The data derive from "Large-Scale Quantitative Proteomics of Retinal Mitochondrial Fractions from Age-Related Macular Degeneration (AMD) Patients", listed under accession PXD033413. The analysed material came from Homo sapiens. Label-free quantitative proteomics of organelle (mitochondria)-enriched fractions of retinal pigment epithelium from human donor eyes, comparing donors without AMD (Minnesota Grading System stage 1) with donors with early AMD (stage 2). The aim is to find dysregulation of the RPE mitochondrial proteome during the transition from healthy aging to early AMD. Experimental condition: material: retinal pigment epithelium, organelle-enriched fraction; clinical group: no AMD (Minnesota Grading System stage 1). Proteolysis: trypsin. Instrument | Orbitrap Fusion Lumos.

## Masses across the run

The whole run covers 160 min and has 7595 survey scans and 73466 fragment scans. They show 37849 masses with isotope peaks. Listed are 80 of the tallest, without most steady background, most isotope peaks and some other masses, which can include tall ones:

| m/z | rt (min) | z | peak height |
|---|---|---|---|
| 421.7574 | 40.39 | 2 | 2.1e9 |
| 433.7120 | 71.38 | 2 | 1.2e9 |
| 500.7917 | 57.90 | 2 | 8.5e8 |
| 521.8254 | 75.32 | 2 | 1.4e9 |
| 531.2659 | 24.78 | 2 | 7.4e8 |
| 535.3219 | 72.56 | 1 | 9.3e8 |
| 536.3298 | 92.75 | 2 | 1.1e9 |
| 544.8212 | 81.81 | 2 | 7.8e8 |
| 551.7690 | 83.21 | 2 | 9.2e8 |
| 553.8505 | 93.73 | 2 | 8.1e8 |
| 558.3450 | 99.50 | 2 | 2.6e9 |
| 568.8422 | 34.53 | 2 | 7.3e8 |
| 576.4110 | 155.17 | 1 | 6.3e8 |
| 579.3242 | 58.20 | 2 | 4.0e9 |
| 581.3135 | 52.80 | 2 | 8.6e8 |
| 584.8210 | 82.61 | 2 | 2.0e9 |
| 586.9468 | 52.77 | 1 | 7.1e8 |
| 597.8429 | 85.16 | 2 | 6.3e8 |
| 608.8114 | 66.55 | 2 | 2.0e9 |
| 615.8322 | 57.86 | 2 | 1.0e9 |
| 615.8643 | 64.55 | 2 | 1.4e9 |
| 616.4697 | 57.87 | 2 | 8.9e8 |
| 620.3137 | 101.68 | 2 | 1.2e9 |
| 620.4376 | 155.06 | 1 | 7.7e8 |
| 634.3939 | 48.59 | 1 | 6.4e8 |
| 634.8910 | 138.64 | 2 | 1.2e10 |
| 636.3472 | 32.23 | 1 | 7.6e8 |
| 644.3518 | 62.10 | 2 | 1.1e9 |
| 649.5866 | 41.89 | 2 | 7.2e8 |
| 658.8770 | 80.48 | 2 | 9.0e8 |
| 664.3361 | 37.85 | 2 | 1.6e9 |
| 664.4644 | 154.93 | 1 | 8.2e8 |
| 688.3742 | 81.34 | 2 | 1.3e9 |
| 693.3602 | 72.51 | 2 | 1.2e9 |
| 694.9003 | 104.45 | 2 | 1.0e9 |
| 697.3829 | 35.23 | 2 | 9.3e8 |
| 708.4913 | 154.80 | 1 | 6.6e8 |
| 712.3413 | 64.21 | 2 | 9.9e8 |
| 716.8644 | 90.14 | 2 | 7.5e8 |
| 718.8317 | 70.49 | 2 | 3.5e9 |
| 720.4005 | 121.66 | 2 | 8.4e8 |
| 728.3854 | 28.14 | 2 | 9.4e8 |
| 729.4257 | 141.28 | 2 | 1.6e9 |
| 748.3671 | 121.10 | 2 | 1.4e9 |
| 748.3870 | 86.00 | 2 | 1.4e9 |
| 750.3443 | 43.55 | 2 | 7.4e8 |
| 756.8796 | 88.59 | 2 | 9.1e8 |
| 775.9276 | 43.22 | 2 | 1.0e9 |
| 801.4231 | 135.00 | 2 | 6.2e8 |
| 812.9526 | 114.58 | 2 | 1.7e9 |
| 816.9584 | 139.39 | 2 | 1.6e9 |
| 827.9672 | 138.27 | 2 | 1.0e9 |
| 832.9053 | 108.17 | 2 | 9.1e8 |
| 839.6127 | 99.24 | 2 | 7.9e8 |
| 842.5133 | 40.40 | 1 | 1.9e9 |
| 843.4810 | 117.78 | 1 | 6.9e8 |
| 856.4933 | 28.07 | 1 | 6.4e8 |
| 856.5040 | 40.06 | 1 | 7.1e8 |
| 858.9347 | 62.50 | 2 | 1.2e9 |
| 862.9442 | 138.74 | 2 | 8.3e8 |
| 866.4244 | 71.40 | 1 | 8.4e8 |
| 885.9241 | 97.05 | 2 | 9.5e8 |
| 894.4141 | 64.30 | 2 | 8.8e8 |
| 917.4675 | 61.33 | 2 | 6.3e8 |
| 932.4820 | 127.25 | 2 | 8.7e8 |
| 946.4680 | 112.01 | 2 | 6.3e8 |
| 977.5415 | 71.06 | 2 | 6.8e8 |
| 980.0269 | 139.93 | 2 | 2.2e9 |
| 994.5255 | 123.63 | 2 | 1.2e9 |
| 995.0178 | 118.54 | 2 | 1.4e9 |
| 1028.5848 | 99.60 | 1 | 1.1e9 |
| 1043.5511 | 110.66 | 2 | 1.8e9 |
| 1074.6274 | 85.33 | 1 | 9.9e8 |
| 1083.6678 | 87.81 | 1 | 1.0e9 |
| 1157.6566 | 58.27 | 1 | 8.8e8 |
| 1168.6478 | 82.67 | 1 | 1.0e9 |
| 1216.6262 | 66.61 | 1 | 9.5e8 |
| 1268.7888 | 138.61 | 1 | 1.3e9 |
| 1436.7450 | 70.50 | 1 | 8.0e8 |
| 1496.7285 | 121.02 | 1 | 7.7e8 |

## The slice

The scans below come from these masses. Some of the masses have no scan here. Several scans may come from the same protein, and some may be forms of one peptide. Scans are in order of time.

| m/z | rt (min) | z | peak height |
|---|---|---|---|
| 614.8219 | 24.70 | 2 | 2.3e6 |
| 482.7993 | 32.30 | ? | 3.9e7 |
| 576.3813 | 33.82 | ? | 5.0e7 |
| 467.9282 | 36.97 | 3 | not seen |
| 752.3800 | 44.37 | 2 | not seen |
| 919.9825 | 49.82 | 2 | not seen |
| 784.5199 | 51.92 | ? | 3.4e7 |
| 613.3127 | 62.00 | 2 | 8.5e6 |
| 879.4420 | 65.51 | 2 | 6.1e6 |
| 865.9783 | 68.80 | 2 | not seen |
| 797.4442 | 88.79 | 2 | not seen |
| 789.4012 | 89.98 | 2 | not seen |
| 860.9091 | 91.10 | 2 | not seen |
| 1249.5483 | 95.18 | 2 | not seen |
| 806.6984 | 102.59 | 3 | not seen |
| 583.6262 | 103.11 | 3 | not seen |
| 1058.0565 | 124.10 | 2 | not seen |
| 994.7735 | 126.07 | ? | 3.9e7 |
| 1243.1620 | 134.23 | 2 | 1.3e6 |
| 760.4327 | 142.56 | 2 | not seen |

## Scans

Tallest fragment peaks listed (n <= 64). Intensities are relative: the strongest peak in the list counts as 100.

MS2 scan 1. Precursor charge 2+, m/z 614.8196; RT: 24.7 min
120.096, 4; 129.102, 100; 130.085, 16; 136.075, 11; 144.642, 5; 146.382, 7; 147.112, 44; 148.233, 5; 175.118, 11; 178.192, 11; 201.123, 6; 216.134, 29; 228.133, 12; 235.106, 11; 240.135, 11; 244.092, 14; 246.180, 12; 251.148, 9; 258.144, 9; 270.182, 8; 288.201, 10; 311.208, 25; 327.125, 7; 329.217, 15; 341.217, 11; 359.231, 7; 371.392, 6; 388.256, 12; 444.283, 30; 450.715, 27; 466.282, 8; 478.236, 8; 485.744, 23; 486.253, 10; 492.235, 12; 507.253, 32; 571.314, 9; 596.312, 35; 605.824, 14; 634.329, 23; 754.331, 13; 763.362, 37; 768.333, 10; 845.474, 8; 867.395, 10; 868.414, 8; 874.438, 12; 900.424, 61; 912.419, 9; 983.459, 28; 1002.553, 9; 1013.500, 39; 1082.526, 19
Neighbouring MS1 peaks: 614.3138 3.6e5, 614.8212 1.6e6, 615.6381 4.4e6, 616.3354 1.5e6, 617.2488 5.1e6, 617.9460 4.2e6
Matches:
1) SKLHEMEGAVK 99%
From: Myosin-11 (MYH11, P35749)
Peaks accounted for:
ion	m/z
y1	147.112
y2	246.180
y6	634.329
y7	763.362
y8	900.424
y8^2	450.715
y9	1013.500
y9^2	507.253
b2	216.134
b3	329.217
b4	466.282
b8	912.419
b9	983.459
b9^2	492.235
b10	1082.526
y1-H2O	129.102
y1-NH3	130.085
y5-NH3	486.253
b3-H2O	311.208
int GAV	228.133
int LH	251.148

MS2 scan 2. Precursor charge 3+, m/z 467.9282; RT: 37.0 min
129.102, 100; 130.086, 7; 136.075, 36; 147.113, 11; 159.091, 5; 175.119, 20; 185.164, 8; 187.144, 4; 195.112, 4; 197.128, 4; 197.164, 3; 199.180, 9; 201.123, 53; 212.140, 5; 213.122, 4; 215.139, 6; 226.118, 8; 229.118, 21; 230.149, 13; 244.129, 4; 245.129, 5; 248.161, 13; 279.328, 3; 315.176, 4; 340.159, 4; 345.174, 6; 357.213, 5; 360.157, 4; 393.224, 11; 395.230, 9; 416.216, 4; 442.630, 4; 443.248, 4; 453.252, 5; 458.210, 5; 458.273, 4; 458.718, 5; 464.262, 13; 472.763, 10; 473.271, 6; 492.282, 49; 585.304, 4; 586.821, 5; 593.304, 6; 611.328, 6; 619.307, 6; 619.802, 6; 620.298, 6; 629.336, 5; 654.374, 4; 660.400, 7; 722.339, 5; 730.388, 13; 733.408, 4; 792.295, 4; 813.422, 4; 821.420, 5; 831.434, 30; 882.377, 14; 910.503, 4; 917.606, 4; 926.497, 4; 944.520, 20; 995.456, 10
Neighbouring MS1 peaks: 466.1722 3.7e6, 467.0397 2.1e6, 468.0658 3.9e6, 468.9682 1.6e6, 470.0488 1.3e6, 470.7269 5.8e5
Matches:
1) TKDILTTHPFTK 99%
From: Unconventional myosin-VIIa (MYO7A, Q13402)
Peaks accounted for:
ion	m/z
y1	147.113
y2	248.161
y3	395.230
y4	492.282
y5	629.336
y5^2	315.176
y6	730.388
y7	831.434
y7^2	416.216
y8	944.520
y8^2	472.763
y10^2	586.821
b2	230.149
b3	345.174
b8	910.503
y1-H2O	129.102
y1-NH3	130.086
y5-H2O	611.328
y7-H2O	813.422
y8-H2O	926.497
b2-H2O	212.140
b2-NH3	213.122
b6-H2O	654.374
int TTH	340.159
int KDI	357.213
int DILT	443.248

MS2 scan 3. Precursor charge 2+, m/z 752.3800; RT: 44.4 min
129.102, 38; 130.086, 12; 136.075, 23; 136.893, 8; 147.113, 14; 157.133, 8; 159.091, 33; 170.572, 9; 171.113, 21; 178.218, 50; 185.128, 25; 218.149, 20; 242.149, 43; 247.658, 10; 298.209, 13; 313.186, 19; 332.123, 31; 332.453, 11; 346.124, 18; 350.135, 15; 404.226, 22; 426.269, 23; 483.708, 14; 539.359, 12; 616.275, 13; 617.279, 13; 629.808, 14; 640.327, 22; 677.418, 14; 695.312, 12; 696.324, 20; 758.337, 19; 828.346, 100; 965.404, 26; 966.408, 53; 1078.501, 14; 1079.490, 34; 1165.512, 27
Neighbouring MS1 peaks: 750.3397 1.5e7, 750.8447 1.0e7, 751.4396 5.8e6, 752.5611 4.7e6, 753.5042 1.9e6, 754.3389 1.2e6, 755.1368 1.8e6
Matches:
1) LALQLHPDRNPDD 99%
From: DnaJ homolog subfamily B member 11 (DNAJB11, Q9UBS4)
Peaks accounted for:
ion	m/z
y3	346.124
y5	616.275
y7	828.346
y8	965.404
y9	1078.501
b2	185.128
b3	298.209
b4	426.269
b5	539.359
a2	157.133
int ALQ	313.186
int PDRNPD	695.312

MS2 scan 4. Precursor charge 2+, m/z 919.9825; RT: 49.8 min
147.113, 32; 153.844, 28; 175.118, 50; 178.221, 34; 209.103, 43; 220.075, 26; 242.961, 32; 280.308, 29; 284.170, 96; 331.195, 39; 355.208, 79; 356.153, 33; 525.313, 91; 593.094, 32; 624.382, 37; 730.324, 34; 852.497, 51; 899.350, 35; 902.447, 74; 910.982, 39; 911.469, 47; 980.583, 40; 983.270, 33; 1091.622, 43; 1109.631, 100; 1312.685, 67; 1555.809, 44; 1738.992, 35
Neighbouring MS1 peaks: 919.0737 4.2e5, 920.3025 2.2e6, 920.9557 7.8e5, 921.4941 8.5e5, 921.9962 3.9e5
Matches:
1) GTSQENIEKEVVGIAHK 99%
From: Phytanoyl-CoA dioxygenase, peroxisomal (PHYH, O14832)
Peaks accounted for:
ion	m/z
y1	147.113
y2	284.170
y3	355.208
y5	525.313
y6	624.382
y8	852.497
y9	980.583
y10	1109.631
b7	730.324
b15	1555.809
y10-H2O	1091.622
b4-H2O	356.153
p-H2O^2	910.982
p-NH3^2	911.469
int AH	209.103

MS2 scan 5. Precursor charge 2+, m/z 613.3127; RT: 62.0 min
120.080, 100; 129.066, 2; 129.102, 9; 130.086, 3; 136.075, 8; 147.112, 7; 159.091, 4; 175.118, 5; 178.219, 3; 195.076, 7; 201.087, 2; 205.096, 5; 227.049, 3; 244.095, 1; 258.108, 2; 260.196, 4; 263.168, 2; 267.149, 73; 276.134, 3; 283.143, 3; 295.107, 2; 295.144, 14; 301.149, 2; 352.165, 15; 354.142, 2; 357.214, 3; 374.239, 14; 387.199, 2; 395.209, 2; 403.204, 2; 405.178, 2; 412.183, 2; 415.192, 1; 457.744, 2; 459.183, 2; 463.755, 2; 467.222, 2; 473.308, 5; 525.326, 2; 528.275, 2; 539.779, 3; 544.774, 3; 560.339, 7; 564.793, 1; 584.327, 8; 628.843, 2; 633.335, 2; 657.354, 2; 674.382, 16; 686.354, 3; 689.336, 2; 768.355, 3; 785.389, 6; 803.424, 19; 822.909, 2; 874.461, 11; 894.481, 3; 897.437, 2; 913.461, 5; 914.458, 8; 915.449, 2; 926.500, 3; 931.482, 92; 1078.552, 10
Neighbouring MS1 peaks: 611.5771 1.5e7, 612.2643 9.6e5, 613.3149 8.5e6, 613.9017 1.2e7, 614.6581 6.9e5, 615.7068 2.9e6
Matches:
1) FFGAENSVNLK 99%
From: Phytanoyl-CoA dioxygenase, peroxisomal (PHYH, O14832)
Peaks accounted for:
ion	m/z
y1	147.112
y2	260.196
y3	374.239
y4	473.308
y5	560.339
y6	674.382
y7	803.424
y8	874.461
y9	931.482
y10	1078.552
y10^2	539.779
b2	295.144
b3	352.165
y1-H2O	129.102
y1-NH3	130.086
y3-NH3	357.214
y6-NH3	657.354
y9-NH3	914.458
a2	267.149
int GA	129.066
int AE	201.087
int FG	205.096
int EN	244.095
int GAE	258.108
int FGA	276.134
int NSV	301.149
int FGAE	405.178
int NSVN	415.192
Imm-F	120.080

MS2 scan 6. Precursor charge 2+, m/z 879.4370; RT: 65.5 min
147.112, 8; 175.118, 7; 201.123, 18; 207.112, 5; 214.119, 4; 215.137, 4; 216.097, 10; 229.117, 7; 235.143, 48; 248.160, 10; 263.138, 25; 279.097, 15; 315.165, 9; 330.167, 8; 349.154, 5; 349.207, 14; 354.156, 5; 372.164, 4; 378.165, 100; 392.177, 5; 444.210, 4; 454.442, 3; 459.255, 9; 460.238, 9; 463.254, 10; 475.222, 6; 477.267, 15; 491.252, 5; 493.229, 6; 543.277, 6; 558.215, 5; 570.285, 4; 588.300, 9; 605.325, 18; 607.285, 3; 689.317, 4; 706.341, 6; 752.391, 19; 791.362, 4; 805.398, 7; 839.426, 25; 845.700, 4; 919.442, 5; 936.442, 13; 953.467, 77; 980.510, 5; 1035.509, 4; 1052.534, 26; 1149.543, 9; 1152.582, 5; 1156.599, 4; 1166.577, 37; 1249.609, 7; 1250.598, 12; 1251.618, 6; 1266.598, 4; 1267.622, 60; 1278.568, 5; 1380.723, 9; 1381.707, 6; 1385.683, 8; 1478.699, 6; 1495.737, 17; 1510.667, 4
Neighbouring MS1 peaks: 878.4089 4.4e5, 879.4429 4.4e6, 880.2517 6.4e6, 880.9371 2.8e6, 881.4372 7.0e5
Matches:
1) VYDITNVNSFQQTTK 99%
From: Ras-related protein Rab-6A (RAB6A, P20340) (or a close relative)
Peaks accounted for:
ion	m/z
y1	147.112
y2	248.160
y3	349.207
y4	477.267
y5	605.325
y6	752.391
y7	839.426
y8	953.467
y9	1052.534
y10	1166.577
y11	1267.622
y12	1380.723
y13	1495.737
b2	263.138
b3	378.165
b4	491.252
b6	706.341
b8	919.442
y4-H2O	459.255
y4-NH3	460.238
y5-NH3	588.300
y8-NH3	936.442
y9-NH3	1035.509
y10-NH3	1149.543
y11-H2O	1249.609
y11-NH3	1250.598
y13-NH3	1478.699
b6-NH3	689.317
a2	235.143
a4	463.254
int DI-CO	201.123
int NV	214.119
int IT	215.137
int TN	216.097
int DI	229.117
int YD	279.097
int TNV	315.165
int DIT	330.167
int DITN	444.210
int YDIT	493.229

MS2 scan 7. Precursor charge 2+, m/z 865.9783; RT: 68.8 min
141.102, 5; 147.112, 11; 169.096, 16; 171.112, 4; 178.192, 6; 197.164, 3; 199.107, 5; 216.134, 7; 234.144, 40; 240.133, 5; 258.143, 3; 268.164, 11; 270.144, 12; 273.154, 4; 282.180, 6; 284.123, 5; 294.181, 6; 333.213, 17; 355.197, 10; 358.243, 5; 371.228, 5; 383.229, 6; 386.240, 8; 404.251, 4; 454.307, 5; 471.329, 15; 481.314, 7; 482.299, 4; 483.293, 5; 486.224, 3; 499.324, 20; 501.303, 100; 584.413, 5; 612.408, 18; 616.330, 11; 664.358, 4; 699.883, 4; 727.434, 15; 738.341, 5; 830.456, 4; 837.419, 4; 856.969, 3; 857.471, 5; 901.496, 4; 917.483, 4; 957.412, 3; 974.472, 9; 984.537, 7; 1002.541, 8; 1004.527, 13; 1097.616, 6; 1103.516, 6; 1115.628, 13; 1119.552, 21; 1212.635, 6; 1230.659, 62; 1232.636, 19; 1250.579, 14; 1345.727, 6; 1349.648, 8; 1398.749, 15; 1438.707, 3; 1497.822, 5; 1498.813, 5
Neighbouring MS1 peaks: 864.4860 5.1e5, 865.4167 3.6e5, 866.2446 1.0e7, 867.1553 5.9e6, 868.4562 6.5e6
Matches:
1) KGSLLIDSSTIDPAVSK 99%
From: 3-hydroxyisobutyrate dehydrogenase, mitochondrial (HIBADH, P31937)
Peaks accounted for:
ion	m/z
y1	147.112
y2	234.144
y3	333.213
y4	404.251
y5	501.303
y6	616.330
y8	830.456
y9	917.483
y10	1004.527
y11	1119.552
y12	1232.636
y13	1345.727
b3	273.154
b4	386.240
b5	499.324
b6	612.408
b7	727.434
b9	901.496
b10	1002.541
b11	1115.628
b12	1230.659
b13^2	664.358
b14	1398.749
b14^2	699.883
b15	1497.822
y2-H2O	216.134
y5-H2O	483.293
b2-NH3	169.096
b5-H2O	481.314
b5-NH3	482.299
b10-H2O	984.537
b11-H2O	1097.616
b12-H2O	1212.635
a4	358.243
a5	471.329
a6	584.413
p-H2O^2	856.969
p-NH3^2	857.471
int AV	171.112
int GSL-H2O	240.133
int GSL	258.143
int PAV	268.164
int DPA	284.123
int PAVS	355.197
int GSLL	371.228
b15+i	1498.813

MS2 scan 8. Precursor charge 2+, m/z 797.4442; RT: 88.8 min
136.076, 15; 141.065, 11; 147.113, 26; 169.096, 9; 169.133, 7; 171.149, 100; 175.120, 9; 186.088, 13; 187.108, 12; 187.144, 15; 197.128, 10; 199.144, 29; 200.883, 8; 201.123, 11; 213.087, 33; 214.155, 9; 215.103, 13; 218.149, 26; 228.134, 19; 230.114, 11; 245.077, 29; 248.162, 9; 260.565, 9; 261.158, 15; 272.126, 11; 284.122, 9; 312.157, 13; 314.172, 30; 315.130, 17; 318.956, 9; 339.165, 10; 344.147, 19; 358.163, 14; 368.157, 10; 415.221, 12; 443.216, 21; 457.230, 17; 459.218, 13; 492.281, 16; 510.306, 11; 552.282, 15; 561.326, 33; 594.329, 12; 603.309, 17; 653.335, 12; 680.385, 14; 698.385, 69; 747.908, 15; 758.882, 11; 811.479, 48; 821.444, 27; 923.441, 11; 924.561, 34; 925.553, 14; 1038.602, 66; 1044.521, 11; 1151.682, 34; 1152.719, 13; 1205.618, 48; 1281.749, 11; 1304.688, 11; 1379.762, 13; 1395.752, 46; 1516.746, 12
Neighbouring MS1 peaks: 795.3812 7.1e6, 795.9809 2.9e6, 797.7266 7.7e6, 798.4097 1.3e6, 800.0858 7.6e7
Matches:
1) VVDELNLLHTELAK 99%
From: DCC-interacting protein 13-beta (APPL2, Q8NEU8)
Peaks accounted for:
ion	m/z
y1	147.113
y2	218.149
y5	561.326
y6	698.385
y7	811.479
y8	924.561
y9	1038.602
y10	1151.682
y12	1395.752
y13^2	747.908
b2	199.144
b3	314.172
b4	443.216
y2-NH3	201.123
a2	171.149
a4	415.221
int VD-CO	187.108
int VD	215.103
int LN	228.134
int DE	245.077
int VDE	344.147
int DEL	358.163
int HTE	368.157
int VDEL	457.230
Probably co-isolated: GGAEVQIFAPDVPQMHVIDHTK, charge 3, m/z 797.07; its peaks: b3 186.088, y2 248.162, b4 315.130, y10 1205.618, y11 1304.688

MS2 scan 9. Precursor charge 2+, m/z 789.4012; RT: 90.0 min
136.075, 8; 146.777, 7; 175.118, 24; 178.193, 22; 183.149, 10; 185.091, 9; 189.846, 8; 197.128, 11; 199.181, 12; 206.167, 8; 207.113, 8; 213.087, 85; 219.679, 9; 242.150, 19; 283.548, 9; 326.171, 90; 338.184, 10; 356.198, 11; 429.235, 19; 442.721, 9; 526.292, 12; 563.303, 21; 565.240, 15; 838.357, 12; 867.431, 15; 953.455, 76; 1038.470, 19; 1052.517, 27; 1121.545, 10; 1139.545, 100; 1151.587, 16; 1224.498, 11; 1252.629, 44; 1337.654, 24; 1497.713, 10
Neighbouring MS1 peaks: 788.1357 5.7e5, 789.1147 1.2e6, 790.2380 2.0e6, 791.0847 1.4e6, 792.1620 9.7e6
Matches:
1) PDILSVSSC[Carbamidomethyl]PALYR 99%
From: Stromal interaction molecule 2 (STIM2, Q9P246)
Peaks accounted for:
ion	m/z
y1	175.118
y2	338.184
y8	953.455
y9	1052.517
y10	1139.545
y11	1252.629
b2	213.087
b3	326.171
b5	526.292
y10-H2O	1121.545
a2	185.091
int DILS	429.235
Imm-Y	136.075

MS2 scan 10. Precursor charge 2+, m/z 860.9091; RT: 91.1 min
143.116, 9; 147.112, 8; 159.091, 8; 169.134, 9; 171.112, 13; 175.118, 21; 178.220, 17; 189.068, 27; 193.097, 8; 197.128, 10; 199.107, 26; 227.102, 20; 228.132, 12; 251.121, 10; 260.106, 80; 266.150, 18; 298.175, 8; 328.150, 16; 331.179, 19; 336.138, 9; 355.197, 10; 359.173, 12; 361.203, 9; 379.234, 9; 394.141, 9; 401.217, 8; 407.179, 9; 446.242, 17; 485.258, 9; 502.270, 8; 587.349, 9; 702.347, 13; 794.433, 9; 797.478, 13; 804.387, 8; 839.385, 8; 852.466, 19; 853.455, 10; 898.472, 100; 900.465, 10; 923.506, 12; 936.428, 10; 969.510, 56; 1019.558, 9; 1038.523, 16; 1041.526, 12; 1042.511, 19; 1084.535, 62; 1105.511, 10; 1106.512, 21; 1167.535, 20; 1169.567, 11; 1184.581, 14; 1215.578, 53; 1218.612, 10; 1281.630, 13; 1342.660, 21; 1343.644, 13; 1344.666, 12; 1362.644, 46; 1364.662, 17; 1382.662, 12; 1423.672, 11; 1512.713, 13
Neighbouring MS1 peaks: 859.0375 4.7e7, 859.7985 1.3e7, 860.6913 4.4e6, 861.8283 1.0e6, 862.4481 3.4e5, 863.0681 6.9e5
Matches:
1) MGAVFMDAPVS[Formyl]GGVGAAR 80%
From: 3-hydroxyisobutyrate dehydrogenase, mitochondrial (HIBADH, P31937), if the peptide is right
Peaks accounted for:
ion	m/z
y1	175.118
y8	702.347
y9^2	401.217
y10	898.472
y11	969.510
y11^2	485.258
y12	1084.535
y13	1215.578
y14	1362.644
b2	189.068
b3	260.106
b4	359.173
a4	331.179
int AV-CO	143.116
int PV-CO	169.134
int AV	171.112
int PV	197.128
int GAV	228.132
int FMD	394.141

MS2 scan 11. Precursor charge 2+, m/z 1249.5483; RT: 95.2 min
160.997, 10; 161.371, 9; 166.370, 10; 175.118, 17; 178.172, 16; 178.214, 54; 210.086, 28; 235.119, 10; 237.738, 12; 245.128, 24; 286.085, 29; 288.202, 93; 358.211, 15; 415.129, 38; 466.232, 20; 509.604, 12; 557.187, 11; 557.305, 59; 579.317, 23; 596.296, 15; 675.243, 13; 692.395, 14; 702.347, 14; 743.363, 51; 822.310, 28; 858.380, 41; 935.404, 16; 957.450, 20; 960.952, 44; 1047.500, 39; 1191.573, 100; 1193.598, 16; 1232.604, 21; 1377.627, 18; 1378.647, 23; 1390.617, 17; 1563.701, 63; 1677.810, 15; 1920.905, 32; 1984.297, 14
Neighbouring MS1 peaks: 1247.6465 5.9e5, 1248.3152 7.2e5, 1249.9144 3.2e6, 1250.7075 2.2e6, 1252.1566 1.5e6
Matches:
1) D[Dehydrated]GMEYPFIGEGEPHVDGEPGDLR 85%
From: DnaJ homolog subfamily B member 11 (DNAJB11, Q9UBS4)
Peaks accounted for:
ion	m/z
y1	175.118
y2	288.202
y5	557.305
y7	743.363
y8	858.380
y9	957.450
y11	1191.573
y11^2	596.296
y13	1377.627
y15	1563.701
y18	1920.905
y18^2	960.952
b3	286.085
b4	415.129
b6	675.243
b7	822.310
b8	935.404
int PH	235.119
int PF	245.128
int PFI	358.211

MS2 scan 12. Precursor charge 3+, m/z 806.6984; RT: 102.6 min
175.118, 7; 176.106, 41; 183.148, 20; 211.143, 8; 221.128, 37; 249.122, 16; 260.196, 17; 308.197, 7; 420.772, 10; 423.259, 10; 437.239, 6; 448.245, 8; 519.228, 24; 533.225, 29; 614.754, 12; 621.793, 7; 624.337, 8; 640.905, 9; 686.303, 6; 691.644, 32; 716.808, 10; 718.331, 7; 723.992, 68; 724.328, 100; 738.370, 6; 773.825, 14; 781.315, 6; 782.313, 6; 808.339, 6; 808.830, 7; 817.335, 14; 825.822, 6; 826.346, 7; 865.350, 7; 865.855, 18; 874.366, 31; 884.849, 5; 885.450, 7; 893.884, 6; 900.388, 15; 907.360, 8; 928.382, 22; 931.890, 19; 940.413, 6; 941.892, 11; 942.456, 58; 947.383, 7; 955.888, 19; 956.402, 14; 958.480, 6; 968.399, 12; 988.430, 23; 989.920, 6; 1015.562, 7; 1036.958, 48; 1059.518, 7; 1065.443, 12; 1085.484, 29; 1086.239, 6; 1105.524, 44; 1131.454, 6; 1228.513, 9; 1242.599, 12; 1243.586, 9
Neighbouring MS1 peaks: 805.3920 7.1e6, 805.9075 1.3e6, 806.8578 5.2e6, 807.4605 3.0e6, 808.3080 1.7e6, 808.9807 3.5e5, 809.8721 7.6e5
Matches: unassigned

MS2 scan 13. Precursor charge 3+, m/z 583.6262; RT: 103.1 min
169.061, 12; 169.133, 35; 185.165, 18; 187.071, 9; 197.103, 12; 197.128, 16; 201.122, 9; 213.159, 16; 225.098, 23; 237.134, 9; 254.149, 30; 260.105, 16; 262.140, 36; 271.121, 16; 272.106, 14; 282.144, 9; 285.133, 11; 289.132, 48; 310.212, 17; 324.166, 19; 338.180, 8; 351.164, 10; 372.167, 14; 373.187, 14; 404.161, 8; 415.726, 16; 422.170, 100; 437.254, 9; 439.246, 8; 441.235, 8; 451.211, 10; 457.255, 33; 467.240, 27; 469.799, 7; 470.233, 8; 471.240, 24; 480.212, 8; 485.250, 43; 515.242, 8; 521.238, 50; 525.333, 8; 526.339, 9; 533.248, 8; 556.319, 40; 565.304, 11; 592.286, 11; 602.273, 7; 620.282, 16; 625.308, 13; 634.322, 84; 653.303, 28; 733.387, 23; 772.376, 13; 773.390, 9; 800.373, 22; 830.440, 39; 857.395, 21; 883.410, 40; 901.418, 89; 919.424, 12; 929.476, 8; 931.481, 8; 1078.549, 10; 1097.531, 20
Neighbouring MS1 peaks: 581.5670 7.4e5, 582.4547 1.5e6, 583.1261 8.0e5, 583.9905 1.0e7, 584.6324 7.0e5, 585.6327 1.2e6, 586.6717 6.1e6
Matches:
1) EGISFHFTPVLVC[Carbamidomethyl]KD 99%
From: ADP-dependent glucokinase (ADPGK, Q9BRR6)
Peaks accounted for:
ion	m/z
y2	262.140
y3	422.170
y4	521.238
y5	634.322
y6	733.387
y7	830.440
y7^2	415.726
y8	931.481
y9	1078.549
b2	187.071
b8	919.424
y3-H2O	404.161
y13-NH3^2	773.390
b2-H2O	169.061
b3-H2O	282.144
b6-H2O	653.303
b7-H2O	800.373
b8-H2O	901.418
b8-H2O^2	451.211
b10-H2O	1097.531
int PV-CO	169.133
int VL-CO	185.165
int PV	197.128
int IS	201.122
int VL	213.159
int VC[Carbamidomethyl]	260.105
int FH	285.133
int C[Carbamidomethyl]K	289.132
int PVL	310.212
int SFH	372.167
int LVC[Carbamidomethyl]	373.187
int ISFH	485.250
int FHFT	533.248

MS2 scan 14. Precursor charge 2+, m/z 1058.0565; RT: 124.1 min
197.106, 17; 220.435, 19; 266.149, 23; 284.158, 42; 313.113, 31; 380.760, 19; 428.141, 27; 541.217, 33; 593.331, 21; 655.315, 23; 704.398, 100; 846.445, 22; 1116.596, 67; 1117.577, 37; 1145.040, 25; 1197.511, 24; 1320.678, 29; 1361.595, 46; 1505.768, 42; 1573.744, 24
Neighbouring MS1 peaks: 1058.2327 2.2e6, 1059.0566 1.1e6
Matches:
1) PSVVNLGQGFPDISPPTYVK 90%
From: Kynurenine--oxoglutarate transaminase 3 (KYAT3, Q6YP21)
Peaks accounted for:
ion	m/z
y6	704.398
y10	1116.596
y12	1320.678
y14	1505.768
b3	284.158
b3-H2O	266.149
b6-NH3	593.331

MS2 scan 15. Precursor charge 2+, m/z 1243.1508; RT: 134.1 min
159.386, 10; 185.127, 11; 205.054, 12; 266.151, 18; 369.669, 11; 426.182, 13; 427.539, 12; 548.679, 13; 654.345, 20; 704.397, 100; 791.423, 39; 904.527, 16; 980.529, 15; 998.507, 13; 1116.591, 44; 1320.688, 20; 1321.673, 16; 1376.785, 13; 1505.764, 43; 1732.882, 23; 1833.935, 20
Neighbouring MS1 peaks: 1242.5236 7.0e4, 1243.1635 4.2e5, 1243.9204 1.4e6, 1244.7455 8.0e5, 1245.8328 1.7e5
Relative to scan 14, the neutral mass is about 370.19 Da heavier. The peaks in common include scan 14's y6, y10, y12 and y14. Moved by the same mass: that scan's b3 to 654.345 (b7 here).
Matches:
1) LAADPSVVNLGQGFPDISPPTYVK 90%
From: Kynurenine--oxoglutarate transaminase 3 (KYAT3, Q6YP21)
Peaks accounted for:
ion	m/z
y6	704.397
y7	791.423
y8	904.527
y10	1116.591
y12	1320.688
y14	1505.764
y16	1732.882
b2	185.127
b7	654.345
b10	980.529

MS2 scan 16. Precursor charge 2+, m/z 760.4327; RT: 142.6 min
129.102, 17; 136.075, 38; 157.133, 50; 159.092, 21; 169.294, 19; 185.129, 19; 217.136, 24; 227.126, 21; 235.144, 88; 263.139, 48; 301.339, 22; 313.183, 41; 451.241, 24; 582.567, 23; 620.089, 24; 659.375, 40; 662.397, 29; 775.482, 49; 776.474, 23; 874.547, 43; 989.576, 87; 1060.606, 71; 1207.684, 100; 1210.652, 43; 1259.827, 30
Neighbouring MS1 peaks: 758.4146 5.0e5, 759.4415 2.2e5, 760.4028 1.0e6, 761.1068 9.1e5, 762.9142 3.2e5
Matches:
1) ALQFADVIVLFGAR 99%
From: 2-hydroxyacyl-CoA lyase 1 (HACL1, Q9UJ83)
Peaks accounted for:
ion	m/z
y6	662.397
y7	775.482
y8	874.547
y9	989.576
y10	1060.606
y11	1207.684
b2	185.129
b3	313.183
y12-H2O^2	659.375
a2	157.133

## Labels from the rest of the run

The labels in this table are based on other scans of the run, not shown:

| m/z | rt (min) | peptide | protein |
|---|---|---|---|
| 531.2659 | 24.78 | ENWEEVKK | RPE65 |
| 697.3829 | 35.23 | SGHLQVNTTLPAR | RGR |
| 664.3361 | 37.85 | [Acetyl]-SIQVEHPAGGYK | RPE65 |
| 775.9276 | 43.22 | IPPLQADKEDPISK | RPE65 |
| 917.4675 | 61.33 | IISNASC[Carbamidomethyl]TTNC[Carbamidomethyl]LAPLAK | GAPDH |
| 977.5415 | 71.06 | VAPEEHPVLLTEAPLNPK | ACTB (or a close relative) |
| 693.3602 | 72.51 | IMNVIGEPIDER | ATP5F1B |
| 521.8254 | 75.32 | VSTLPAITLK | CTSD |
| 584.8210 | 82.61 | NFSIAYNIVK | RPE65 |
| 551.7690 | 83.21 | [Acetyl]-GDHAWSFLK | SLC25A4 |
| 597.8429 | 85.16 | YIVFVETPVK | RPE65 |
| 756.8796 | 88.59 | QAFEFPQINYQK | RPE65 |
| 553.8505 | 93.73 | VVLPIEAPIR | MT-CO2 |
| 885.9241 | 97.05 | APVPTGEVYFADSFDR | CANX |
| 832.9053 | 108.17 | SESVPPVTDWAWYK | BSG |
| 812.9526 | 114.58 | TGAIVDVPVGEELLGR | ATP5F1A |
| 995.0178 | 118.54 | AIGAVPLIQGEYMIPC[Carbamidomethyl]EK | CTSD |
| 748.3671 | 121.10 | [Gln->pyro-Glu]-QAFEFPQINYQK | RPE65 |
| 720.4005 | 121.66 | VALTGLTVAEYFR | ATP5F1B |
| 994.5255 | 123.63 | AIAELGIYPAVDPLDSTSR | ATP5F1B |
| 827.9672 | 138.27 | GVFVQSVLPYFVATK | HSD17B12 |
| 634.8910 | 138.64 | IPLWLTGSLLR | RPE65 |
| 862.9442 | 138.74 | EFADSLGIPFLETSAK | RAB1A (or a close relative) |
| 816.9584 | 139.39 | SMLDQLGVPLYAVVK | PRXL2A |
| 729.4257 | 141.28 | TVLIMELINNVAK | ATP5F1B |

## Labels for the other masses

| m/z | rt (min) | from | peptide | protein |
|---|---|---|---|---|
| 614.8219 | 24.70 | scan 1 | SKLHEMEGAVK | MYH11 |
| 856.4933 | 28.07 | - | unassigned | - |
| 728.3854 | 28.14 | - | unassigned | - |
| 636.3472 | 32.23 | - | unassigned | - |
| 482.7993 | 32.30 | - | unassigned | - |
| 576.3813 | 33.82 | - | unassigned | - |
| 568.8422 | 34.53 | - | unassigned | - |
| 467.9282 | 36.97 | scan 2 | TKDILTTHPFTK | MYO7A |
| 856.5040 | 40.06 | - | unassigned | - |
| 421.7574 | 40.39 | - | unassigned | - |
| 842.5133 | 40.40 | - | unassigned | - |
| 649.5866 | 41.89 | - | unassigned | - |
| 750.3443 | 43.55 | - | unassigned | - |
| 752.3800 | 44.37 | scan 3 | LALQLHPDRNPDD | DNAJB11 |
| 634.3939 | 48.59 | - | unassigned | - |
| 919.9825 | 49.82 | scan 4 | GTSQENIEKEVVGIAHK | PHYH |
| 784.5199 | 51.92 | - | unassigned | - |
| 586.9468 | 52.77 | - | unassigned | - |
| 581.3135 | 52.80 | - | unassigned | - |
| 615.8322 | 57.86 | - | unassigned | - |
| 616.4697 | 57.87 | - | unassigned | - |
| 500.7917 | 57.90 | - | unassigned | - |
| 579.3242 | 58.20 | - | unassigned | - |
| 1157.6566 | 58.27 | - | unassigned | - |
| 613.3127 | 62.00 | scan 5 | FFGAENSVNLK | PHYH |
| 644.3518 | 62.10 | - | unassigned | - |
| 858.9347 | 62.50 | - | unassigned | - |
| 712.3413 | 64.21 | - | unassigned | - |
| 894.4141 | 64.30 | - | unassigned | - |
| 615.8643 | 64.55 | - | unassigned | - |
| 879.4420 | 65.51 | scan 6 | VYDITNVNSFQQTTK | RAB6A (or a close relative) |
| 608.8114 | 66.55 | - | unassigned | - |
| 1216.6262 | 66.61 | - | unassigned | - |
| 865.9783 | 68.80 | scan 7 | KGSLLIDSSTIDPAVSK | HIBADH |
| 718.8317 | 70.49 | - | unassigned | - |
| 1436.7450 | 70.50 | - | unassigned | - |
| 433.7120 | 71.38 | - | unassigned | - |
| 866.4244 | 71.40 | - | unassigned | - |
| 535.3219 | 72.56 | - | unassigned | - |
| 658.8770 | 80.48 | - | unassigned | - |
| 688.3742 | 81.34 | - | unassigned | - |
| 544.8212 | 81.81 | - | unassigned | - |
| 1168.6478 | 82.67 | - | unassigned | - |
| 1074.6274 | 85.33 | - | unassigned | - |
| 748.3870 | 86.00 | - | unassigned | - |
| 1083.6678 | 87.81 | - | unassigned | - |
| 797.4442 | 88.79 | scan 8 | VVDELNLLHTELAK | APPL2 |
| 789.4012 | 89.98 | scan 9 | PDILSVSSC[Carbamidomethyl]PALYR | STIM2 |
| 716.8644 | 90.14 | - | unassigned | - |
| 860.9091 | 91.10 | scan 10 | MGAVFMDAPVS[Formyl]GGVGAAR (uncertain) | HIBADH, if the peptide is right |
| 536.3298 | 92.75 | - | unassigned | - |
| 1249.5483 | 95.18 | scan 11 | D[Dehydrated]GMEYPFIGEGEPHVDGEPGDLR | DNAJB11 |
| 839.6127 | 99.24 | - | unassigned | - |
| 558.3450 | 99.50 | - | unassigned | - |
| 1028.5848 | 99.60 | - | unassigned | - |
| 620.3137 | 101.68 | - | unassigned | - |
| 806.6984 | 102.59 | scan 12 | unassigned | - |
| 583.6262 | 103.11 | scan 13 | EGISFHFTPVLVC[Carbamidomethyl]KD | ADPGK |
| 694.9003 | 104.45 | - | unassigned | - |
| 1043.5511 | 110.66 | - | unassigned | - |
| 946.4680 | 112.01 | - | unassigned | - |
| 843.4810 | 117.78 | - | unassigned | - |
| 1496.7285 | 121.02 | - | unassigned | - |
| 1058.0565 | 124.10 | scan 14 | PSVVNLGQGFPDISPPTYVK | KYAT3 |
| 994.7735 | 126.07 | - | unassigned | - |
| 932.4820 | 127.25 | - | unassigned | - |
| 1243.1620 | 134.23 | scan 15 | LAADPSVVNLGQGFPDISPPTYVK | KYAT3 |
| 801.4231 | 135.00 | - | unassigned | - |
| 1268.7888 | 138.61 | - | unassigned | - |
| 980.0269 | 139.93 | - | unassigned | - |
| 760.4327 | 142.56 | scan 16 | ALQFADVIVLFGAR | HACL1 |
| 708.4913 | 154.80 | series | likely an ethoxylated polymer, one of a series with steps of C2H4O | - |
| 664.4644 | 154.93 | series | likely an ethoxylated polymer, one of a series with steps of C2H4O | - |
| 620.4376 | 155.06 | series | likely an ethoxylated polymer, one of a series with steps of C2H4O | - |
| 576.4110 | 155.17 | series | likely an ethoxylated polymer, one of a series with steps of C2H4O | - |

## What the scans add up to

- Scans 3 and 11: 2 peptides of DnaJ homolog subfamily B member 11 (DNAJB11, Q9UBS4). These scans cover residues 48-60 and 218-240 of its 358 residues.
- Scans 4 and 5: 2 peptides of Phytanoyl-CoA dioxygenase, peroxisomal (PHYH, O14832). These scans cover residues 294-321 of its 338 residues.
- Scans 14 and 15: 2 peptides of Kynurenine--oxoglutarate transaminase 3 (KYAT3, Q6YP21). These scans cover residues 59-82 of its 454 residues.